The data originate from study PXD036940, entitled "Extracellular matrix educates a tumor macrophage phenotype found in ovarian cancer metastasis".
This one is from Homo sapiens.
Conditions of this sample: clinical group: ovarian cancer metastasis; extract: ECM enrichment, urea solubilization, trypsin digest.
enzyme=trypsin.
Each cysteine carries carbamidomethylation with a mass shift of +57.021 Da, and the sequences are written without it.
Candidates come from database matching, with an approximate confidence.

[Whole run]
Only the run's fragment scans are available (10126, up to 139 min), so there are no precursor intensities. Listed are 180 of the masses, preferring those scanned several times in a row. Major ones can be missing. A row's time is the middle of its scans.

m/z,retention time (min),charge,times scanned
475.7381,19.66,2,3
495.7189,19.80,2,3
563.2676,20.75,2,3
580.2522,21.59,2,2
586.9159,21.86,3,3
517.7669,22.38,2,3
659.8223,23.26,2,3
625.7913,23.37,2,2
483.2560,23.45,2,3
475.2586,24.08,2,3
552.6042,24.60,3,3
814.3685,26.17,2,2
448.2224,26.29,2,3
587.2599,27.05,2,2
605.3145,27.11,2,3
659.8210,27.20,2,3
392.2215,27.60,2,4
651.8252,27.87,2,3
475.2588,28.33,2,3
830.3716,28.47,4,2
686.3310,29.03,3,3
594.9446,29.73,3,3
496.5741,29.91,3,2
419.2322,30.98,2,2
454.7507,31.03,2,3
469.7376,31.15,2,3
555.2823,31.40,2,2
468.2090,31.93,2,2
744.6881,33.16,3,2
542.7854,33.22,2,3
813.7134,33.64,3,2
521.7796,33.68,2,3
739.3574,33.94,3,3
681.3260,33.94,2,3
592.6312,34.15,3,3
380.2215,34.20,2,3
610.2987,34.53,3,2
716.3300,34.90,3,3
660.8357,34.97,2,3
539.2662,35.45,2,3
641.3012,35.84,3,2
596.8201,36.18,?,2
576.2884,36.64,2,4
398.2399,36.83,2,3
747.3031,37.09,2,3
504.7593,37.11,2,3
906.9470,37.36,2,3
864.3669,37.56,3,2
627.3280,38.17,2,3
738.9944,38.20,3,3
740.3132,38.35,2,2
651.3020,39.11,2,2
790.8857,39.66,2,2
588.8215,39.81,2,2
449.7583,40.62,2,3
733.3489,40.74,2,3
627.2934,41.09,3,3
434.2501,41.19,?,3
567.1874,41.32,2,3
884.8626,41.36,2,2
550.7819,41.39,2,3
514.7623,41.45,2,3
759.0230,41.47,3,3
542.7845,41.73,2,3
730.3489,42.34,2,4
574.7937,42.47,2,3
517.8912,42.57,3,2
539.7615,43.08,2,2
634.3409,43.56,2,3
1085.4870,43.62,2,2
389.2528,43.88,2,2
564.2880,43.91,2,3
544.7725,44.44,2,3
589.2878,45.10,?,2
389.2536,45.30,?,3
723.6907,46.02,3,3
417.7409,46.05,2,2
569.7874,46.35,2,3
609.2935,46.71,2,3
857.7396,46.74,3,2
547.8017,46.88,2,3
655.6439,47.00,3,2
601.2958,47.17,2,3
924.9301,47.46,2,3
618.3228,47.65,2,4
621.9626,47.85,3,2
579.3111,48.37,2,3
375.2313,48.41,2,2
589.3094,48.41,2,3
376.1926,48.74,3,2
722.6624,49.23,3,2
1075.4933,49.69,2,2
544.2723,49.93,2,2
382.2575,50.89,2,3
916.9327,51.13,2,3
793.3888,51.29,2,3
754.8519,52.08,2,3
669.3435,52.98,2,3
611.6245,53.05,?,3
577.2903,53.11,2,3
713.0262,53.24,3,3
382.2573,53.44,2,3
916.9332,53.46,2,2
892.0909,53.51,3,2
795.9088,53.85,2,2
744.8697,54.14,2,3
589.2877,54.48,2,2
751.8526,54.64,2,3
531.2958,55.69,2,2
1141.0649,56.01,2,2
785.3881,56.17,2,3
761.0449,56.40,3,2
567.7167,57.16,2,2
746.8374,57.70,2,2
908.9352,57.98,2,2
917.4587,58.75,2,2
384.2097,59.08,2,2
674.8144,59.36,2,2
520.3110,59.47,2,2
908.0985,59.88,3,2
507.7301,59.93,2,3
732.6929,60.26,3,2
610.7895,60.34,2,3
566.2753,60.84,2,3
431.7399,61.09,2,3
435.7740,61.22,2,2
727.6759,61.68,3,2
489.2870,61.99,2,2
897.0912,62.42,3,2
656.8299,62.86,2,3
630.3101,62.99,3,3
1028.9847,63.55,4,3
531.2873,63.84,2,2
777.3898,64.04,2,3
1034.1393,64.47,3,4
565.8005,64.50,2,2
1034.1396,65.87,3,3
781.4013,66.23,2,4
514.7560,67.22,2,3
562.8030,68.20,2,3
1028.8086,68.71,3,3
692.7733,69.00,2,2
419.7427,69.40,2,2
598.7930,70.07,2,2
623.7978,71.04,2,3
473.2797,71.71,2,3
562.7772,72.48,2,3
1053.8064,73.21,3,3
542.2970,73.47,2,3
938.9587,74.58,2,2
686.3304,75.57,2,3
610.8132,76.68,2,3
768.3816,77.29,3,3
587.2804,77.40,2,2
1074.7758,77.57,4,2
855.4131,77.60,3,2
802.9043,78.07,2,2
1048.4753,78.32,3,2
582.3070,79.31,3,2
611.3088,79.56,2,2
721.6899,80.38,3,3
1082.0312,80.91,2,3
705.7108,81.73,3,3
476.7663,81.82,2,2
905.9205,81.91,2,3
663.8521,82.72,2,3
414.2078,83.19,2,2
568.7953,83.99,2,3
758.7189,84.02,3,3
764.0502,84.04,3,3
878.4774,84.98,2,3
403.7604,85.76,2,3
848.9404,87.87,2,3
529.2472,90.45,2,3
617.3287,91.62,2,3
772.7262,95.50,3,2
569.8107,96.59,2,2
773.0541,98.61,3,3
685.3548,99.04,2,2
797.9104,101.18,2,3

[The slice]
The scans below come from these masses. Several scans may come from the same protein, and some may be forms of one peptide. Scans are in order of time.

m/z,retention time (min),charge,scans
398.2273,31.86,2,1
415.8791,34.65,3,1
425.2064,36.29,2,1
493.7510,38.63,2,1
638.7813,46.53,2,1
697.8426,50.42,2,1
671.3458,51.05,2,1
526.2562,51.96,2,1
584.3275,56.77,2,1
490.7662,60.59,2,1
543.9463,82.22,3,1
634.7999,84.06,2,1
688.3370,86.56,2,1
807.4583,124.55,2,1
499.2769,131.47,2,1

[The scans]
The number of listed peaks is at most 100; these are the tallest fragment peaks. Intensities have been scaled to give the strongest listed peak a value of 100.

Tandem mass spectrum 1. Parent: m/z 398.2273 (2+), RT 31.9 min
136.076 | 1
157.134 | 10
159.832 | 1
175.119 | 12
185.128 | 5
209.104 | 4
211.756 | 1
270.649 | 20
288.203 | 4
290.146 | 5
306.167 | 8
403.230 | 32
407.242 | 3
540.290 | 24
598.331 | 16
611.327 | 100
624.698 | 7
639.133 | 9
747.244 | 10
Assignment: ALAHLDR
Estimated confidence: 99%
Protein: Amine oxidase [copper-containing] 3 (AOC3, Q16853) (or a close relative)
Assignments:
- a2, 157.134
- y1, 175.119
- b2, 185.128
- internal AH, 209.104
- y4(2+), 270.649
- y2, 290.146
- y5(2+), 306.167
- y3, 403.230
- y4, 540.290
- y5, 611.327

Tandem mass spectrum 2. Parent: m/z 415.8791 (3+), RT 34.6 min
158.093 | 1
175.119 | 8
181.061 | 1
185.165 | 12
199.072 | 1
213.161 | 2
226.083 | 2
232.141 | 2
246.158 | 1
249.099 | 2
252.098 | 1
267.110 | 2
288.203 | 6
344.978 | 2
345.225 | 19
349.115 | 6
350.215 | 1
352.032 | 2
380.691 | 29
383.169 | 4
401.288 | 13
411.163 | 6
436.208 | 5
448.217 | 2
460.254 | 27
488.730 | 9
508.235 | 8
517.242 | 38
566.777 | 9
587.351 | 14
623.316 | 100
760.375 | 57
Assignment: IVGSEHYDVAR
Estimated confidence: 99%
Protein: ATP synthase F(1) complex subunit beta, mitochondrial (ATP5F1B, P06576)
Assignments:
- y1-17, 158.093
- y1, 175.119
- a2, 185.165
- b2, 213.161
- y2, 246.158
- internal EH-18, 249.099
- internal EH, 267.110
- y3, 345.225
- y6(2+), 380.691
- internal GSEH, 411.163
- y7-18(2+), 436.208
- y4, 460.254
- y8(2+), 488.730
- y9-18(2+), 508.235
- y9(2+), 517.242
- y10(2+), 566.777
- b6, 623.316
- y6, 760.375

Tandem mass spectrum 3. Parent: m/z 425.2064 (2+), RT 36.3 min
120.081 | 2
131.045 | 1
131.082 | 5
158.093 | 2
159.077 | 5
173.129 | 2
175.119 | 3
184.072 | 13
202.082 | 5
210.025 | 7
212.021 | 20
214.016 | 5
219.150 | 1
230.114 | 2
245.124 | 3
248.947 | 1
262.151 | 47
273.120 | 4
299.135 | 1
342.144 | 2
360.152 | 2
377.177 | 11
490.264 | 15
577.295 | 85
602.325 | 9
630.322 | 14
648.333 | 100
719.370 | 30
Assignment: (carb)-SATGSEVR
Estimated confidence: 90%
Protein: Bridge-like lipid transfer protein family member 2 (BLTP2, Q14667)
Assignments:
- b1, 131.045
- internal TG-28, 131.082
- y1-17, 158.093
- internal TG, 159.077
- y1, 175.119
- b2-18, 184.072
- b2, 202.082
- internal ATG, 230.114
- b4-18, 342.144
- b4, 360.152
- y4, 490.264
- y6-18, 630.322
- y6, 648.333
- y7, 719.370

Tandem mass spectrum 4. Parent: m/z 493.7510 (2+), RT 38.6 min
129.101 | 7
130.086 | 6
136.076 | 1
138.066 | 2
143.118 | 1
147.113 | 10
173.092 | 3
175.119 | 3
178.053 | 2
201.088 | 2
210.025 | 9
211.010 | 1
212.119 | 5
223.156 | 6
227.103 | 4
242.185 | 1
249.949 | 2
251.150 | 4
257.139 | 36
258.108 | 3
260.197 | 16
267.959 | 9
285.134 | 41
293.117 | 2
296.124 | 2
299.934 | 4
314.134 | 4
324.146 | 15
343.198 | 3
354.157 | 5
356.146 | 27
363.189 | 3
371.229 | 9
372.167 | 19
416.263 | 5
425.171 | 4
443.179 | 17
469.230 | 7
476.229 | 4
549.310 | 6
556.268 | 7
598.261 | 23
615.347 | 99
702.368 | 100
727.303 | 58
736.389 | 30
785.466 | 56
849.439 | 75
Assignment: HFSPEELK
Estimated confidence: 99%
Protein: Alpha-crystallin B chain (CRYAB, P02511)
Assignments:
- y1-18, 129.101
- y1-17, 130.086
- y1, 147.113
- internal PE, 227.103
- y2-18, 242.185
- a2, 257.139
- y2, 260.197
- b2, 285.134
- internal SPE-18, 296.124
- internal SPE, 314.134
- b3-18, 354.157
- internal PEE, 356.146
- y3-18, 371.229
- b3, 372.167
- internal SPEE, 443.179
- internal PEEL, 469.230
- b5, 598.261
- y6, 702.368
- b6, 727.303
- y7, 849.439

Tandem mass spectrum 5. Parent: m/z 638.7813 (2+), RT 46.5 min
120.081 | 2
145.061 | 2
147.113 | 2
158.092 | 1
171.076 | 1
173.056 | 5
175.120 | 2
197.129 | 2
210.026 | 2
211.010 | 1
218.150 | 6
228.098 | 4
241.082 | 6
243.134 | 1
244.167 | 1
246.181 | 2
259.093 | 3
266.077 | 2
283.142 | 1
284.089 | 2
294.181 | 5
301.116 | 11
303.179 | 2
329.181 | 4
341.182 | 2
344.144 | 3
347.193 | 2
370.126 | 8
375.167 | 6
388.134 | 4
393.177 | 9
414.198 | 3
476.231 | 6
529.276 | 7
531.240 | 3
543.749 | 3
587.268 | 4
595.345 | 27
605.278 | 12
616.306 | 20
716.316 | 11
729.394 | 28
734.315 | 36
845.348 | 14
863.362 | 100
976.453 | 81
Assignment: (carb)-EQLEEEEEAK
Estimated confidence: 90%
Protein: Myosin-9 (MYH9, P35579)
Assignments:
- a1, 145.061
- y1, 147.113
- b1, 173.056
- y2, 218.150
- internal EE-18, 241.082
- internal LE, 243.134
- internal EE, 259.093
- b2-17, 284.089
- b2, 301.116
- y3-18, 329.181
- y3, 347.193
- internal EEE-18, 370.126
- internal EEE, 388.134
- b3, 414.198
- y4, 476.231
- y9-18(2+), 543.749
- y5-18, 587.268
- y5, 605.278
- y6-18, 716.316
- y6, 734.315
- y7-18, 845.348
- y7, 863.362
- y8, 976.453

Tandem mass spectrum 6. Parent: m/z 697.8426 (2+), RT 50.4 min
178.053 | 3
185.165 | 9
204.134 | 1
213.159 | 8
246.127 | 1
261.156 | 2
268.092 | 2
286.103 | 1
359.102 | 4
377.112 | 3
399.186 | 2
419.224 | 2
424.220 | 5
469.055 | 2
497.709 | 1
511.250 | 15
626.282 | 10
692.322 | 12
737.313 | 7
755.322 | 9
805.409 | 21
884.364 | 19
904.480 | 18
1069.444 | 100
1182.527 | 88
Assignment: IVLGQEQ(deam)DSYGGK
Estimated confidence: 99%
Protein: Serum amyloid P-component (APCS, P02743)
Assignments:
- a2, 185.165
- y2, 204.134
- b2, 213.159
- y3, 261.156
- y4, 424.220
- y9-18(2+), 497.709
- y5, 511.250
- y6, 626.282
- y7-18, 737.313
- y7, 755.322
- y8, 884.364
- y10, 1069.444
- y11, 1182.527

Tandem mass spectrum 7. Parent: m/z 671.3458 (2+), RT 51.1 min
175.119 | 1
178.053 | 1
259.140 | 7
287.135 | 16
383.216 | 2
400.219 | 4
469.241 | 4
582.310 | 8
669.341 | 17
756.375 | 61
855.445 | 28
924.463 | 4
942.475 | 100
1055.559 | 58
Assignment: (carb)-SGVLSVSSGAAAHR
Estimated confidence: 85%
Protein: Laminin subunit alpha-4 (LAMA4, Q16363)
Assignments:
- y1, 175.119
- a3, 259.140
- b3, 287.135
- y3, 383.216
- b4, 400.219
- b5-18, 469.241
- y6, 582.310
- y7, 669.341
- y8, 756.375
- y9, 855.445
- y10-18, 924.463
- y10, 942.475
- y11, 1055.559

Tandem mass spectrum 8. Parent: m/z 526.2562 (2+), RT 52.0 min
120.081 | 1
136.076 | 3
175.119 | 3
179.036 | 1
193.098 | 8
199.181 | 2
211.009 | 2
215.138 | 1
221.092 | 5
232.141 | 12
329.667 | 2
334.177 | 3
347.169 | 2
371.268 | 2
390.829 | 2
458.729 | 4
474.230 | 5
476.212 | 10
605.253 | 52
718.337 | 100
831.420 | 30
Assignment: GYLLEEDGR
Estimated confidence: 99%
Protein: Fibrillin-3 (FBN3, Q75N90)
Assignments:
- imm(Y), 136.076
- y1, 175.119
- a2, 193.098
- b2, 221.092
- y2, 232.141
- b3, 334.177
- y3, 347.169
- y4, 476.212
- y5, 605.253
- y6, 718.337
- y7, 831.420

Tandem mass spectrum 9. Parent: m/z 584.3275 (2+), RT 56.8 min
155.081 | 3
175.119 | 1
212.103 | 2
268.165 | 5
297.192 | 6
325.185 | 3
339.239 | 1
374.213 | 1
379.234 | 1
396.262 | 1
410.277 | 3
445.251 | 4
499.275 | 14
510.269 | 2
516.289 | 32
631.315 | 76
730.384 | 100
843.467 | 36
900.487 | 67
Assignment: LGPGLVDAAQAR
Estimated confidence: 99%
Protein: Amine oxidase [copper-containing] 3 (AOC3, Q16853)
Assignments:
- internal GP, 155.081
- y1, 175.119
- internal GPG, 212.103
- b3, 268.165
- a4, 297.192
- b4, 325.185
- y3, 374.213
- y4, 445.251
- y10(2+), 499.275
- y5, 516.289
- y6, 631.315
- y7, 730.384
- y8, 843.467
- y9, 900.487

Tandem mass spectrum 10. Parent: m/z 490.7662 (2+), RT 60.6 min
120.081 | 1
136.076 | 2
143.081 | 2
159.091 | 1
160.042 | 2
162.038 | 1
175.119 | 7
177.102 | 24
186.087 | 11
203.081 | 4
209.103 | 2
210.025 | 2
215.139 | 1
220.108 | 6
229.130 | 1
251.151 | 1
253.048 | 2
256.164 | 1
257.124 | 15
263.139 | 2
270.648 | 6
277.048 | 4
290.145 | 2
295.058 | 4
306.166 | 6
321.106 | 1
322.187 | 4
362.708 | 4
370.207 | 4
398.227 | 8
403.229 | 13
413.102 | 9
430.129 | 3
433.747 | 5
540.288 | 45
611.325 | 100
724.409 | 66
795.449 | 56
Against scan 1, this peptide measures about 185.08 Da heavier. Recurring here: that scan's y1, y2, y3, y4, y4(2+), y5 and y5(2+). Shifted by that mass: that scan's b2 to 370.207 (b4 here).
Assignment: (carb)-AAALAHLDR
Estimated confidence: 85%
Protein: Amine oxidase [copper-containing] 3 (AOC3, Q16853) (or a close relative)
Assignments:
- internal AA, 143.081
- y1, 175.119
- b2, 186.087
- internal AH, 209.103
- a3, 229.130
- internal HL, 251.151
- internal AAL, 256.164
- b3, 257.124
- y4(2+), 270.648
- y2, 290.145
- y5(2+), 306.166
- internal LAH, 322.187
- y6(2+), 362.708
- b4, 370.207
- y7(2+), 398.227
- y3, 403.229
- y8(2+), 433.747
- y4, 540.288
- y5, 611.325
- y6, 724.409
- y7, 795.449

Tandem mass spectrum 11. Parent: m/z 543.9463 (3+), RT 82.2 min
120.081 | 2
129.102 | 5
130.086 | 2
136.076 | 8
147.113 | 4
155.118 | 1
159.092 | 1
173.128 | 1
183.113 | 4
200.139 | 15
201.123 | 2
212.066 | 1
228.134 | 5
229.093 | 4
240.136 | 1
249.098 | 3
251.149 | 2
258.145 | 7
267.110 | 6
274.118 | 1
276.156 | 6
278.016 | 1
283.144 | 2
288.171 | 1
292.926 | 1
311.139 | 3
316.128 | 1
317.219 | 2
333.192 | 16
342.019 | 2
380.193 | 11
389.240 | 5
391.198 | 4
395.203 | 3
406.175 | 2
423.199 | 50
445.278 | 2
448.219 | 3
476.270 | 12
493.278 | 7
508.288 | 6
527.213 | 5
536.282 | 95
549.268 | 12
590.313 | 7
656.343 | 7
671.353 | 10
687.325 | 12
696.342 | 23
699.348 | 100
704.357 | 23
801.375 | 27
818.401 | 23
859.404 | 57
Assignment: (carb)-LEHLYLNNNSIEK
Estimated confidence: 90%
Protein: Prolargin (PRELP, P51888)
Assignments:
- a1, 129.102
- y1-17, 130.086
- imm(Y), 136.076
- y1, 147.113
- internal SI-28, 173.128
- internal SI-18, 183.113
- internal LN-28, 200.139
- internal SI, 201.123
- internal LN, 228.134
- internal NN, 229.093
- internal EH-18, 249.098
- internal HL, 251.149
- a2, 258.145
- internal EH, 267.110
- y2, 276.156
- internal NNS, 316.128
- internal EHL, 380.193
- y3, 389.240
- internal YLN, 391.198
- a3, 395.203
- b3, 423.199
- y4, 476.270
- a4, 508.288
- b4, 536.282
- y5, 590.313
- a5, 671.353
- y6-17, 687.325
- b5, 699.348
- y6, 704.357
- y7-17, 801.375
- y7, 818.401

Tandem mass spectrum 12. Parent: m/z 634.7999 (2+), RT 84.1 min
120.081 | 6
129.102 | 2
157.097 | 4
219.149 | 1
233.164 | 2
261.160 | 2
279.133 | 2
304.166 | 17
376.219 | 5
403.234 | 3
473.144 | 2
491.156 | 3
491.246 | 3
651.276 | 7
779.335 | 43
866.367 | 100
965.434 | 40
Assignment: (carb)-LFVSGACDASAK
Estimated confidence: 80%
Protein: Guanine nucleotide-binding protein G(I)/G(S)/G(T) subunit beta-1 (GNB1, P62873), if the peptide is right
Assignments:
- imm(F), 120.081
- a1, 129.102
- b1, 157.097
- b2, 304.166
- y4, 376.219
- b3, 403.234
- y5, 491.246
- y6, 651.276
- y8, 779.335
- y9, 866.367
- y10, 965.434

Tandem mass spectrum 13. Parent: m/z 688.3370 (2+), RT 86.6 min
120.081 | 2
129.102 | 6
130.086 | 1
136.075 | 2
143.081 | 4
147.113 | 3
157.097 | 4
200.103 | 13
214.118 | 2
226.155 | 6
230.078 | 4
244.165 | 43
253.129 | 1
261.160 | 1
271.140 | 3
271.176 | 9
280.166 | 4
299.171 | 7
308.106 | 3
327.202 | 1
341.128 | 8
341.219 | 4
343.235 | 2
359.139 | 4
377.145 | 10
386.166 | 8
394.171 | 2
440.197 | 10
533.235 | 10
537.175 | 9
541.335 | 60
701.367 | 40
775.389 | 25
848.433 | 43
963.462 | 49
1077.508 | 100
Assignment: (carb)-VGVNDFCPTVPK
Estimated confidence: 85%
Protein: Asporin (ASPN, Q9BXN1)
Assignments:
- imm(F), 120.081
- y1-18, 129.102
- y1-17, 130.086
- b1, 143.081
- y1, 147.113
- internal GV, 157.097
- b2, 200.103
- internal VN, 214.118
- y2-18, 226.155
- internal ND, 230.078
- y2, 244.165
- internal GVN, 271.140
- a3, 271.176
- b3, 299.171
- internal FC, 308.106
- internal CPT-18, 341.128
- y3, 343.235
- internal CPT, 359.139
- internal NDF, 377.145
- internal GVND, 386.166
- internal NDFC, 537.175
- y5, 541.335
- y6, 701.367
- y7, 848.433
- y8, 963.462
- y9, 1077.508

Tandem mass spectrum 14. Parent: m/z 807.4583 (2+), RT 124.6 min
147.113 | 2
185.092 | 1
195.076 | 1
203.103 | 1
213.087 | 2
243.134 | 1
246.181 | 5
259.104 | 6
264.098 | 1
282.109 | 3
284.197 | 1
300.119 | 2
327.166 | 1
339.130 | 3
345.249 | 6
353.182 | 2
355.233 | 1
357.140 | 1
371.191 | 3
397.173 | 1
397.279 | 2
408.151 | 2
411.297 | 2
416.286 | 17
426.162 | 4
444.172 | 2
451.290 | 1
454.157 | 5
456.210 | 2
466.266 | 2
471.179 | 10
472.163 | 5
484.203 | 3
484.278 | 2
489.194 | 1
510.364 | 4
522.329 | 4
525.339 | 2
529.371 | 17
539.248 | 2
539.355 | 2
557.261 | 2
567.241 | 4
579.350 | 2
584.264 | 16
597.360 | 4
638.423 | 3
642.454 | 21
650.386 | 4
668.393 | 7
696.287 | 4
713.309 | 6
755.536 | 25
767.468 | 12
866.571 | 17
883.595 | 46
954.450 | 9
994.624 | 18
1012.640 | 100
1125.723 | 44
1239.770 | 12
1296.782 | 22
Assignment: ETSGNLEQLLLAVVK
Estimated confidence: 99%
Protein: Annexin A5 (ANXA5, P08758)
Assignments:
- y1, 147.113
- a2, 203.103
- b2-18, 213.087
- internal LE, 243.134
- y2, 246.181
- internal SGN, 259.104
- internal LAV, 284.197
- b3-18, 300.119
- y3, 345.249
- internal LEQ-18, 353.182
- internal QLL, 355.233
- b4-18, 357.140
- internal LEQ, 371.191
- internal LLAV, 397.279
- internal LLLA, 411.297
- y4, 416.286
- b5-18, 471.179
- b5-17, 472.163
- internal LEQL, 484.278
- b5, 489.194
- y5, 529.371
- b6-18, 584.264
- y6, 642.454
- b7-18, 713.309
- y7, 755.536
- y8-17, 866.571
- y8, 883.595
- b9-18, 954.450
- y9-18, 994.624
- y9, 1012.640
- y10, 1125.723
- y11, 1239.770
- y12, 1296.782

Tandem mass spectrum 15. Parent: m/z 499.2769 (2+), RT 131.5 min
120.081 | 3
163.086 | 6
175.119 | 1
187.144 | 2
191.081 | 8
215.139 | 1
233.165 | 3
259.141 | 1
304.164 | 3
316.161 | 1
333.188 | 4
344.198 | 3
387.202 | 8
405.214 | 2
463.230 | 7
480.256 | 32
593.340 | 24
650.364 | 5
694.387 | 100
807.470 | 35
Assignment: (carb)-FITIFGTR
Estimated confidence: 90%
Protein: Annexin A5 (ANXA5, P08758)
Assignments:
- imm(F), 120.081
- a1, 163.086
- y1, 175.119
- internal IT-28, 187.144
- b1, 191.081
- internal IT, 215.139
- y2-17, 259.141
- b2, 304.164
- y3-17, 316.161
- y3, 333.188
- b3-18, 387.202
- b3, 405.214
- y4-17, 463.230
- y4, 480.256
- y5, 593.340
- y6, 694.387
- y7, 807.470

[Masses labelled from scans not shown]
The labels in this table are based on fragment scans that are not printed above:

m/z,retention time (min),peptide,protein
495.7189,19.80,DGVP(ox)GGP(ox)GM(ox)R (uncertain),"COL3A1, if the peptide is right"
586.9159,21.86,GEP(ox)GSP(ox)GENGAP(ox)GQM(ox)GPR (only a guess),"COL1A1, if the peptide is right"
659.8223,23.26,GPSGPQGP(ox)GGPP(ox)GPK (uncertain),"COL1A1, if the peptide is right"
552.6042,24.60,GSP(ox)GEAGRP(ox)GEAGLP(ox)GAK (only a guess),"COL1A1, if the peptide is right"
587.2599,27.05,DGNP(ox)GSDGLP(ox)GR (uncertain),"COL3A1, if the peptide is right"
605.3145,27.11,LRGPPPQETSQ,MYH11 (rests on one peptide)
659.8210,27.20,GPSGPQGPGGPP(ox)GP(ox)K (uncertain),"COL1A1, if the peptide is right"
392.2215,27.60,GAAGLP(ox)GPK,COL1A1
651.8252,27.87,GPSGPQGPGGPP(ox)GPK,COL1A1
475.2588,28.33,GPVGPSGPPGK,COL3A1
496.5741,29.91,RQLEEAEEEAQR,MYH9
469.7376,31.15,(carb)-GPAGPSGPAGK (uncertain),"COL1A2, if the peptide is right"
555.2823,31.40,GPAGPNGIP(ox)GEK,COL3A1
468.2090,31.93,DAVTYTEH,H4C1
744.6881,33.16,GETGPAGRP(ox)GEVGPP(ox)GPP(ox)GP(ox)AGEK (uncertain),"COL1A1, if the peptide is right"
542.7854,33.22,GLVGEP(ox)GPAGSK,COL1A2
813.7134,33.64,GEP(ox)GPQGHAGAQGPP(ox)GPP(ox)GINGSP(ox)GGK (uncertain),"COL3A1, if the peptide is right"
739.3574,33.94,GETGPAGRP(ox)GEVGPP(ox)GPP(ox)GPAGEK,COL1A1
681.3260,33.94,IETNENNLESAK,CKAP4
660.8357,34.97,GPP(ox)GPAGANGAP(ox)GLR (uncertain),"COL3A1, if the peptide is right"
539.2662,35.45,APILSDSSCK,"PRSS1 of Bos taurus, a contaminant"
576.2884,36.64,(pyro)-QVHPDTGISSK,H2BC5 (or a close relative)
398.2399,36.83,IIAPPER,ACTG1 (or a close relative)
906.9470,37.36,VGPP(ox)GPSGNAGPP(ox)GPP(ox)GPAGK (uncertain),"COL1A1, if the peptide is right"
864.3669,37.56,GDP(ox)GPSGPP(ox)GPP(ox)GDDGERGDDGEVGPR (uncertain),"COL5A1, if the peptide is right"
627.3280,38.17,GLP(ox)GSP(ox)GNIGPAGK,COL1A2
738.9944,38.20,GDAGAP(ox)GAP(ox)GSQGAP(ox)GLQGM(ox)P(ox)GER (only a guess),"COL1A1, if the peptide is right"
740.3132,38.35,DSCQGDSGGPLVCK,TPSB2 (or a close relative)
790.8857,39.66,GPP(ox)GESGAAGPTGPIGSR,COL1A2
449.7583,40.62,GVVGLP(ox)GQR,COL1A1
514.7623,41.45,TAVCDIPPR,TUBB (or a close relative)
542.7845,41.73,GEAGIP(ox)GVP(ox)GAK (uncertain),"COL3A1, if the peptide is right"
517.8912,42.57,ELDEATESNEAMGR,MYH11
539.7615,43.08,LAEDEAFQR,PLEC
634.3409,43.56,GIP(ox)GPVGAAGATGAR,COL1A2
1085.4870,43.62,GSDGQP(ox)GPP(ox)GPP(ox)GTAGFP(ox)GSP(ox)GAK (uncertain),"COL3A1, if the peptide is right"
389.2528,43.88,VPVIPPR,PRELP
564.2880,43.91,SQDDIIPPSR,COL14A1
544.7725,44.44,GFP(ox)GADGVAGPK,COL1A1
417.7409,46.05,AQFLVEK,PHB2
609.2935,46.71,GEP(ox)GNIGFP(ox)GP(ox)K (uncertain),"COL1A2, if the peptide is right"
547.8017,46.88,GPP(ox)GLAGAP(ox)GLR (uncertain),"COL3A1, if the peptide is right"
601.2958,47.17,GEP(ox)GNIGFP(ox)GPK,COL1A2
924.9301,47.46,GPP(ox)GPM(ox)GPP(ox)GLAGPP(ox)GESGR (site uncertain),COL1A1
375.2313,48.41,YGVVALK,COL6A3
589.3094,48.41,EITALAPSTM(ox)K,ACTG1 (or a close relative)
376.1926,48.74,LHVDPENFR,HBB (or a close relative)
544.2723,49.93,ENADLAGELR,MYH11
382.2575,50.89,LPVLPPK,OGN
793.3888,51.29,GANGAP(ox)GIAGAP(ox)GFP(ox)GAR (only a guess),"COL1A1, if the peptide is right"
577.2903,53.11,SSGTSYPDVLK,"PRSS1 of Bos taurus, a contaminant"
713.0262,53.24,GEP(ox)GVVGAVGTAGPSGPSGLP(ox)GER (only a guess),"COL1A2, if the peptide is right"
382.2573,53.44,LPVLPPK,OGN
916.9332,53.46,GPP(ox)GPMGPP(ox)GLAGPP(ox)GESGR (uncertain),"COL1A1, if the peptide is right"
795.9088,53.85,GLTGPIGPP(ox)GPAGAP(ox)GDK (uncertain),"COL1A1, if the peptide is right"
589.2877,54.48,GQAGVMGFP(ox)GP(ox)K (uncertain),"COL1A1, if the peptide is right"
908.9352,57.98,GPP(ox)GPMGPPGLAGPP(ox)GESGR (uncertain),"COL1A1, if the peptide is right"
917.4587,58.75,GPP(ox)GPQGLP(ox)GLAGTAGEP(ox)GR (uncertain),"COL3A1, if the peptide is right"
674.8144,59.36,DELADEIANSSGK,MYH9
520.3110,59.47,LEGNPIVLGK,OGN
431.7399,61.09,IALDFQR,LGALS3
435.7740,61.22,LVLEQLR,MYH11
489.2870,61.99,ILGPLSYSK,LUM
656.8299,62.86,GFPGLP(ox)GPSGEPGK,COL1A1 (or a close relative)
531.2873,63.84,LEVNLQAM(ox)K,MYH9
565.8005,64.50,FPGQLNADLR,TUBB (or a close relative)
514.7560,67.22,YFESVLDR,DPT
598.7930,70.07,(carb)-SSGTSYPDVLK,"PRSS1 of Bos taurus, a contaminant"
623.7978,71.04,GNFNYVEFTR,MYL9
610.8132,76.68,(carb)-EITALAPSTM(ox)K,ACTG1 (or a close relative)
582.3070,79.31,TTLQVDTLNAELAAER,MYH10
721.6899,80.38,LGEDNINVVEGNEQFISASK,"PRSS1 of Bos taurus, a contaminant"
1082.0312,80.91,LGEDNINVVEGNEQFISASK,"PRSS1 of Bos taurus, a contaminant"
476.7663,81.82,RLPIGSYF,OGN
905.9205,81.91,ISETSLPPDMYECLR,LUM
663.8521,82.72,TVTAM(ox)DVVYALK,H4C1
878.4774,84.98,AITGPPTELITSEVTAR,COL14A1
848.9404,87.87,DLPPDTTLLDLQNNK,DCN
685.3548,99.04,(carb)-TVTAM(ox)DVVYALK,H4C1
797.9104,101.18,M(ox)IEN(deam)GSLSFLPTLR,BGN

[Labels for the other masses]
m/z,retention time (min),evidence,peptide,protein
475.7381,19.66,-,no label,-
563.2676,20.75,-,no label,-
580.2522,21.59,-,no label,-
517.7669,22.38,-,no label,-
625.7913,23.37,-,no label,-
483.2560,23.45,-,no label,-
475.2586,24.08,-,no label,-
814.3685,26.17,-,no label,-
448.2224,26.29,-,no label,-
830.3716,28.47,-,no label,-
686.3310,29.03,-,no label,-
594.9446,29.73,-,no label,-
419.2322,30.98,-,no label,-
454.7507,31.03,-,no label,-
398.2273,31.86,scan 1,ALAHLDR,AOC3 (or a close relative)
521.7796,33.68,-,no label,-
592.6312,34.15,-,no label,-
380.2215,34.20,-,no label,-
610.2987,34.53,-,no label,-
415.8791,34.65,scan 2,IVGSEHYDVAR,ATP5F1B
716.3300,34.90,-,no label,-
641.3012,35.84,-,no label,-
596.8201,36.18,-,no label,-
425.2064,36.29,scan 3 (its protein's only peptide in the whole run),(carb)-SATGSEVR,BLTP2 (rests on one peptide)
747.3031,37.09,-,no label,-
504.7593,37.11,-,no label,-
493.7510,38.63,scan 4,HFSPEELK,CRYAB
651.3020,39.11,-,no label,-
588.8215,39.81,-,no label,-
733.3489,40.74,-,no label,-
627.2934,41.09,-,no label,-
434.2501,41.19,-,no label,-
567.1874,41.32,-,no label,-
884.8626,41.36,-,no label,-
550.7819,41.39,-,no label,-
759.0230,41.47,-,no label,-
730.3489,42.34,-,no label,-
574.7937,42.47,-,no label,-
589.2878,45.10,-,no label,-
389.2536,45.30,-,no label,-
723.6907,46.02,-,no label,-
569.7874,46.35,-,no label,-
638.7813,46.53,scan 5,(carb)-EQLEEEEEAK,MYH9
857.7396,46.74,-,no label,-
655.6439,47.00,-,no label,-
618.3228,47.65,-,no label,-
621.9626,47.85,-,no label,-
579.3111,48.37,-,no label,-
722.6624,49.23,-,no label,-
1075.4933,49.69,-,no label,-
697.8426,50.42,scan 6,IVLGQEQ(deam)DSYGGK,APCS
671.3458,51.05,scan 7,(carb)-SGVLSVSSGAAAHR,LAMA4
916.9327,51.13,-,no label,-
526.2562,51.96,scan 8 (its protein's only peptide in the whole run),GYLLEEDGR,FBN3 (rests on one peptide)
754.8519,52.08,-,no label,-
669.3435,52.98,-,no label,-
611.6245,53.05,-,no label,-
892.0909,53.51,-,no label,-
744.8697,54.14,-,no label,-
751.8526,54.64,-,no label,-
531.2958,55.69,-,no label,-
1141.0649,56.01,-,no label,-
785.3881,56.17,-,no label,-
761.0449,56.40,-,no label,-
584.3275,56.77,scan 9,LGPGLVDAAQAR,AOC3
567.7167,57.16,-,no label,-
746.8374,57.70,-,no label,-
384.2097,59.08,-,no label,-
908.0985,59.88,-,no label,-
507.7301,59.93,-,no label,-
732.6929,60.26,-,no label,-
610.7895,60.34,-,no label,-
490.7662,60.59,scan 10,(carb)-AAALAHLDR,AOC3 (or a close relative)
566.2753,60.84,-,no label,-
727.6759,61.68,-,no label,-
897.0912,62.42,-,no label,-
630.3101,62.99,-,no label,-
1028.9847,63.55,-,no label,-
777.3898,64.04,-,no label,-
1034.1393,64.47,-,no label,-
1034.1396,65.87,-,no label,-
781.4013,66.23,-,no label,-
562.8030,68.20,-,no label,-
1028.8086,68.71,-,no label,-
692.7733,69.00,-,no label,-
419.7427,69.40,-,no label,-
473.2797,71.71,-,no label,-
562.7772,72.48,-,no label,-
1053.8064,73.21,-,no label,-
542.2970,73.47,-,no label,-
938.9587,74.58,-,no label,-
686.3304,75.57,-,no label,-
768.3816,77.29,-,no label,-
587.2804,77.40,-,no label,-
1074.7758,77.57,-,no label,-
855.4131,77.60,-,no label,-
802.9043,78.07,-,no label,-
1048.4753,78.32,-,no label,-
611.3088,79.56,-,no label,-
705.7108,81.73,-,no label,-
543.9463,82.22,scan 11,(carb)-LEHLYLNNNSIEK,PRELP
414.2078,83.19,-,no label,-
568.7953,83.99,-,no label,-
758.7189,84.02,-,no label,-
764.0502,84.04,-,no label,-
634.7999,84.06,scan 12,(carb)-LFVSGACDASAK (uncertain),"GNB1, if the peptide is right"
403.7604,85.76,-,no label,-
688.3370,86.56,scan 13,(carb)-VGVNDFCPTVPK,ASPN
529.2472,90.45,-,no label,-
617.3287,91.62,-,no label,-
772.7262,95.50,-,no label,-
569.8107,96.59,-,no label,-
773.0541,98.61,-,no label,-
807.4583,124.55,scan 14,ETSGNLEQLLLAVVK,ANXA5
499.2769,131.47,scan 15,(carb)-FITIFGTR,ANXA5

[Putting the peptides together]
- Scans 1, 9 and 10: 3 peptides of Amine oxidase [copper-containing] 3 (AOC3, Q16853). These scans cover residues 79-90 and 107-115 of its 763 residues. 2 of the peptides could also come from a close relative.
- Scans 14 and 15: 2 peptides of Annexin A5 (ANXA5, P08758). These scans cover residues 194-201 and 228-242 of its 320 residues.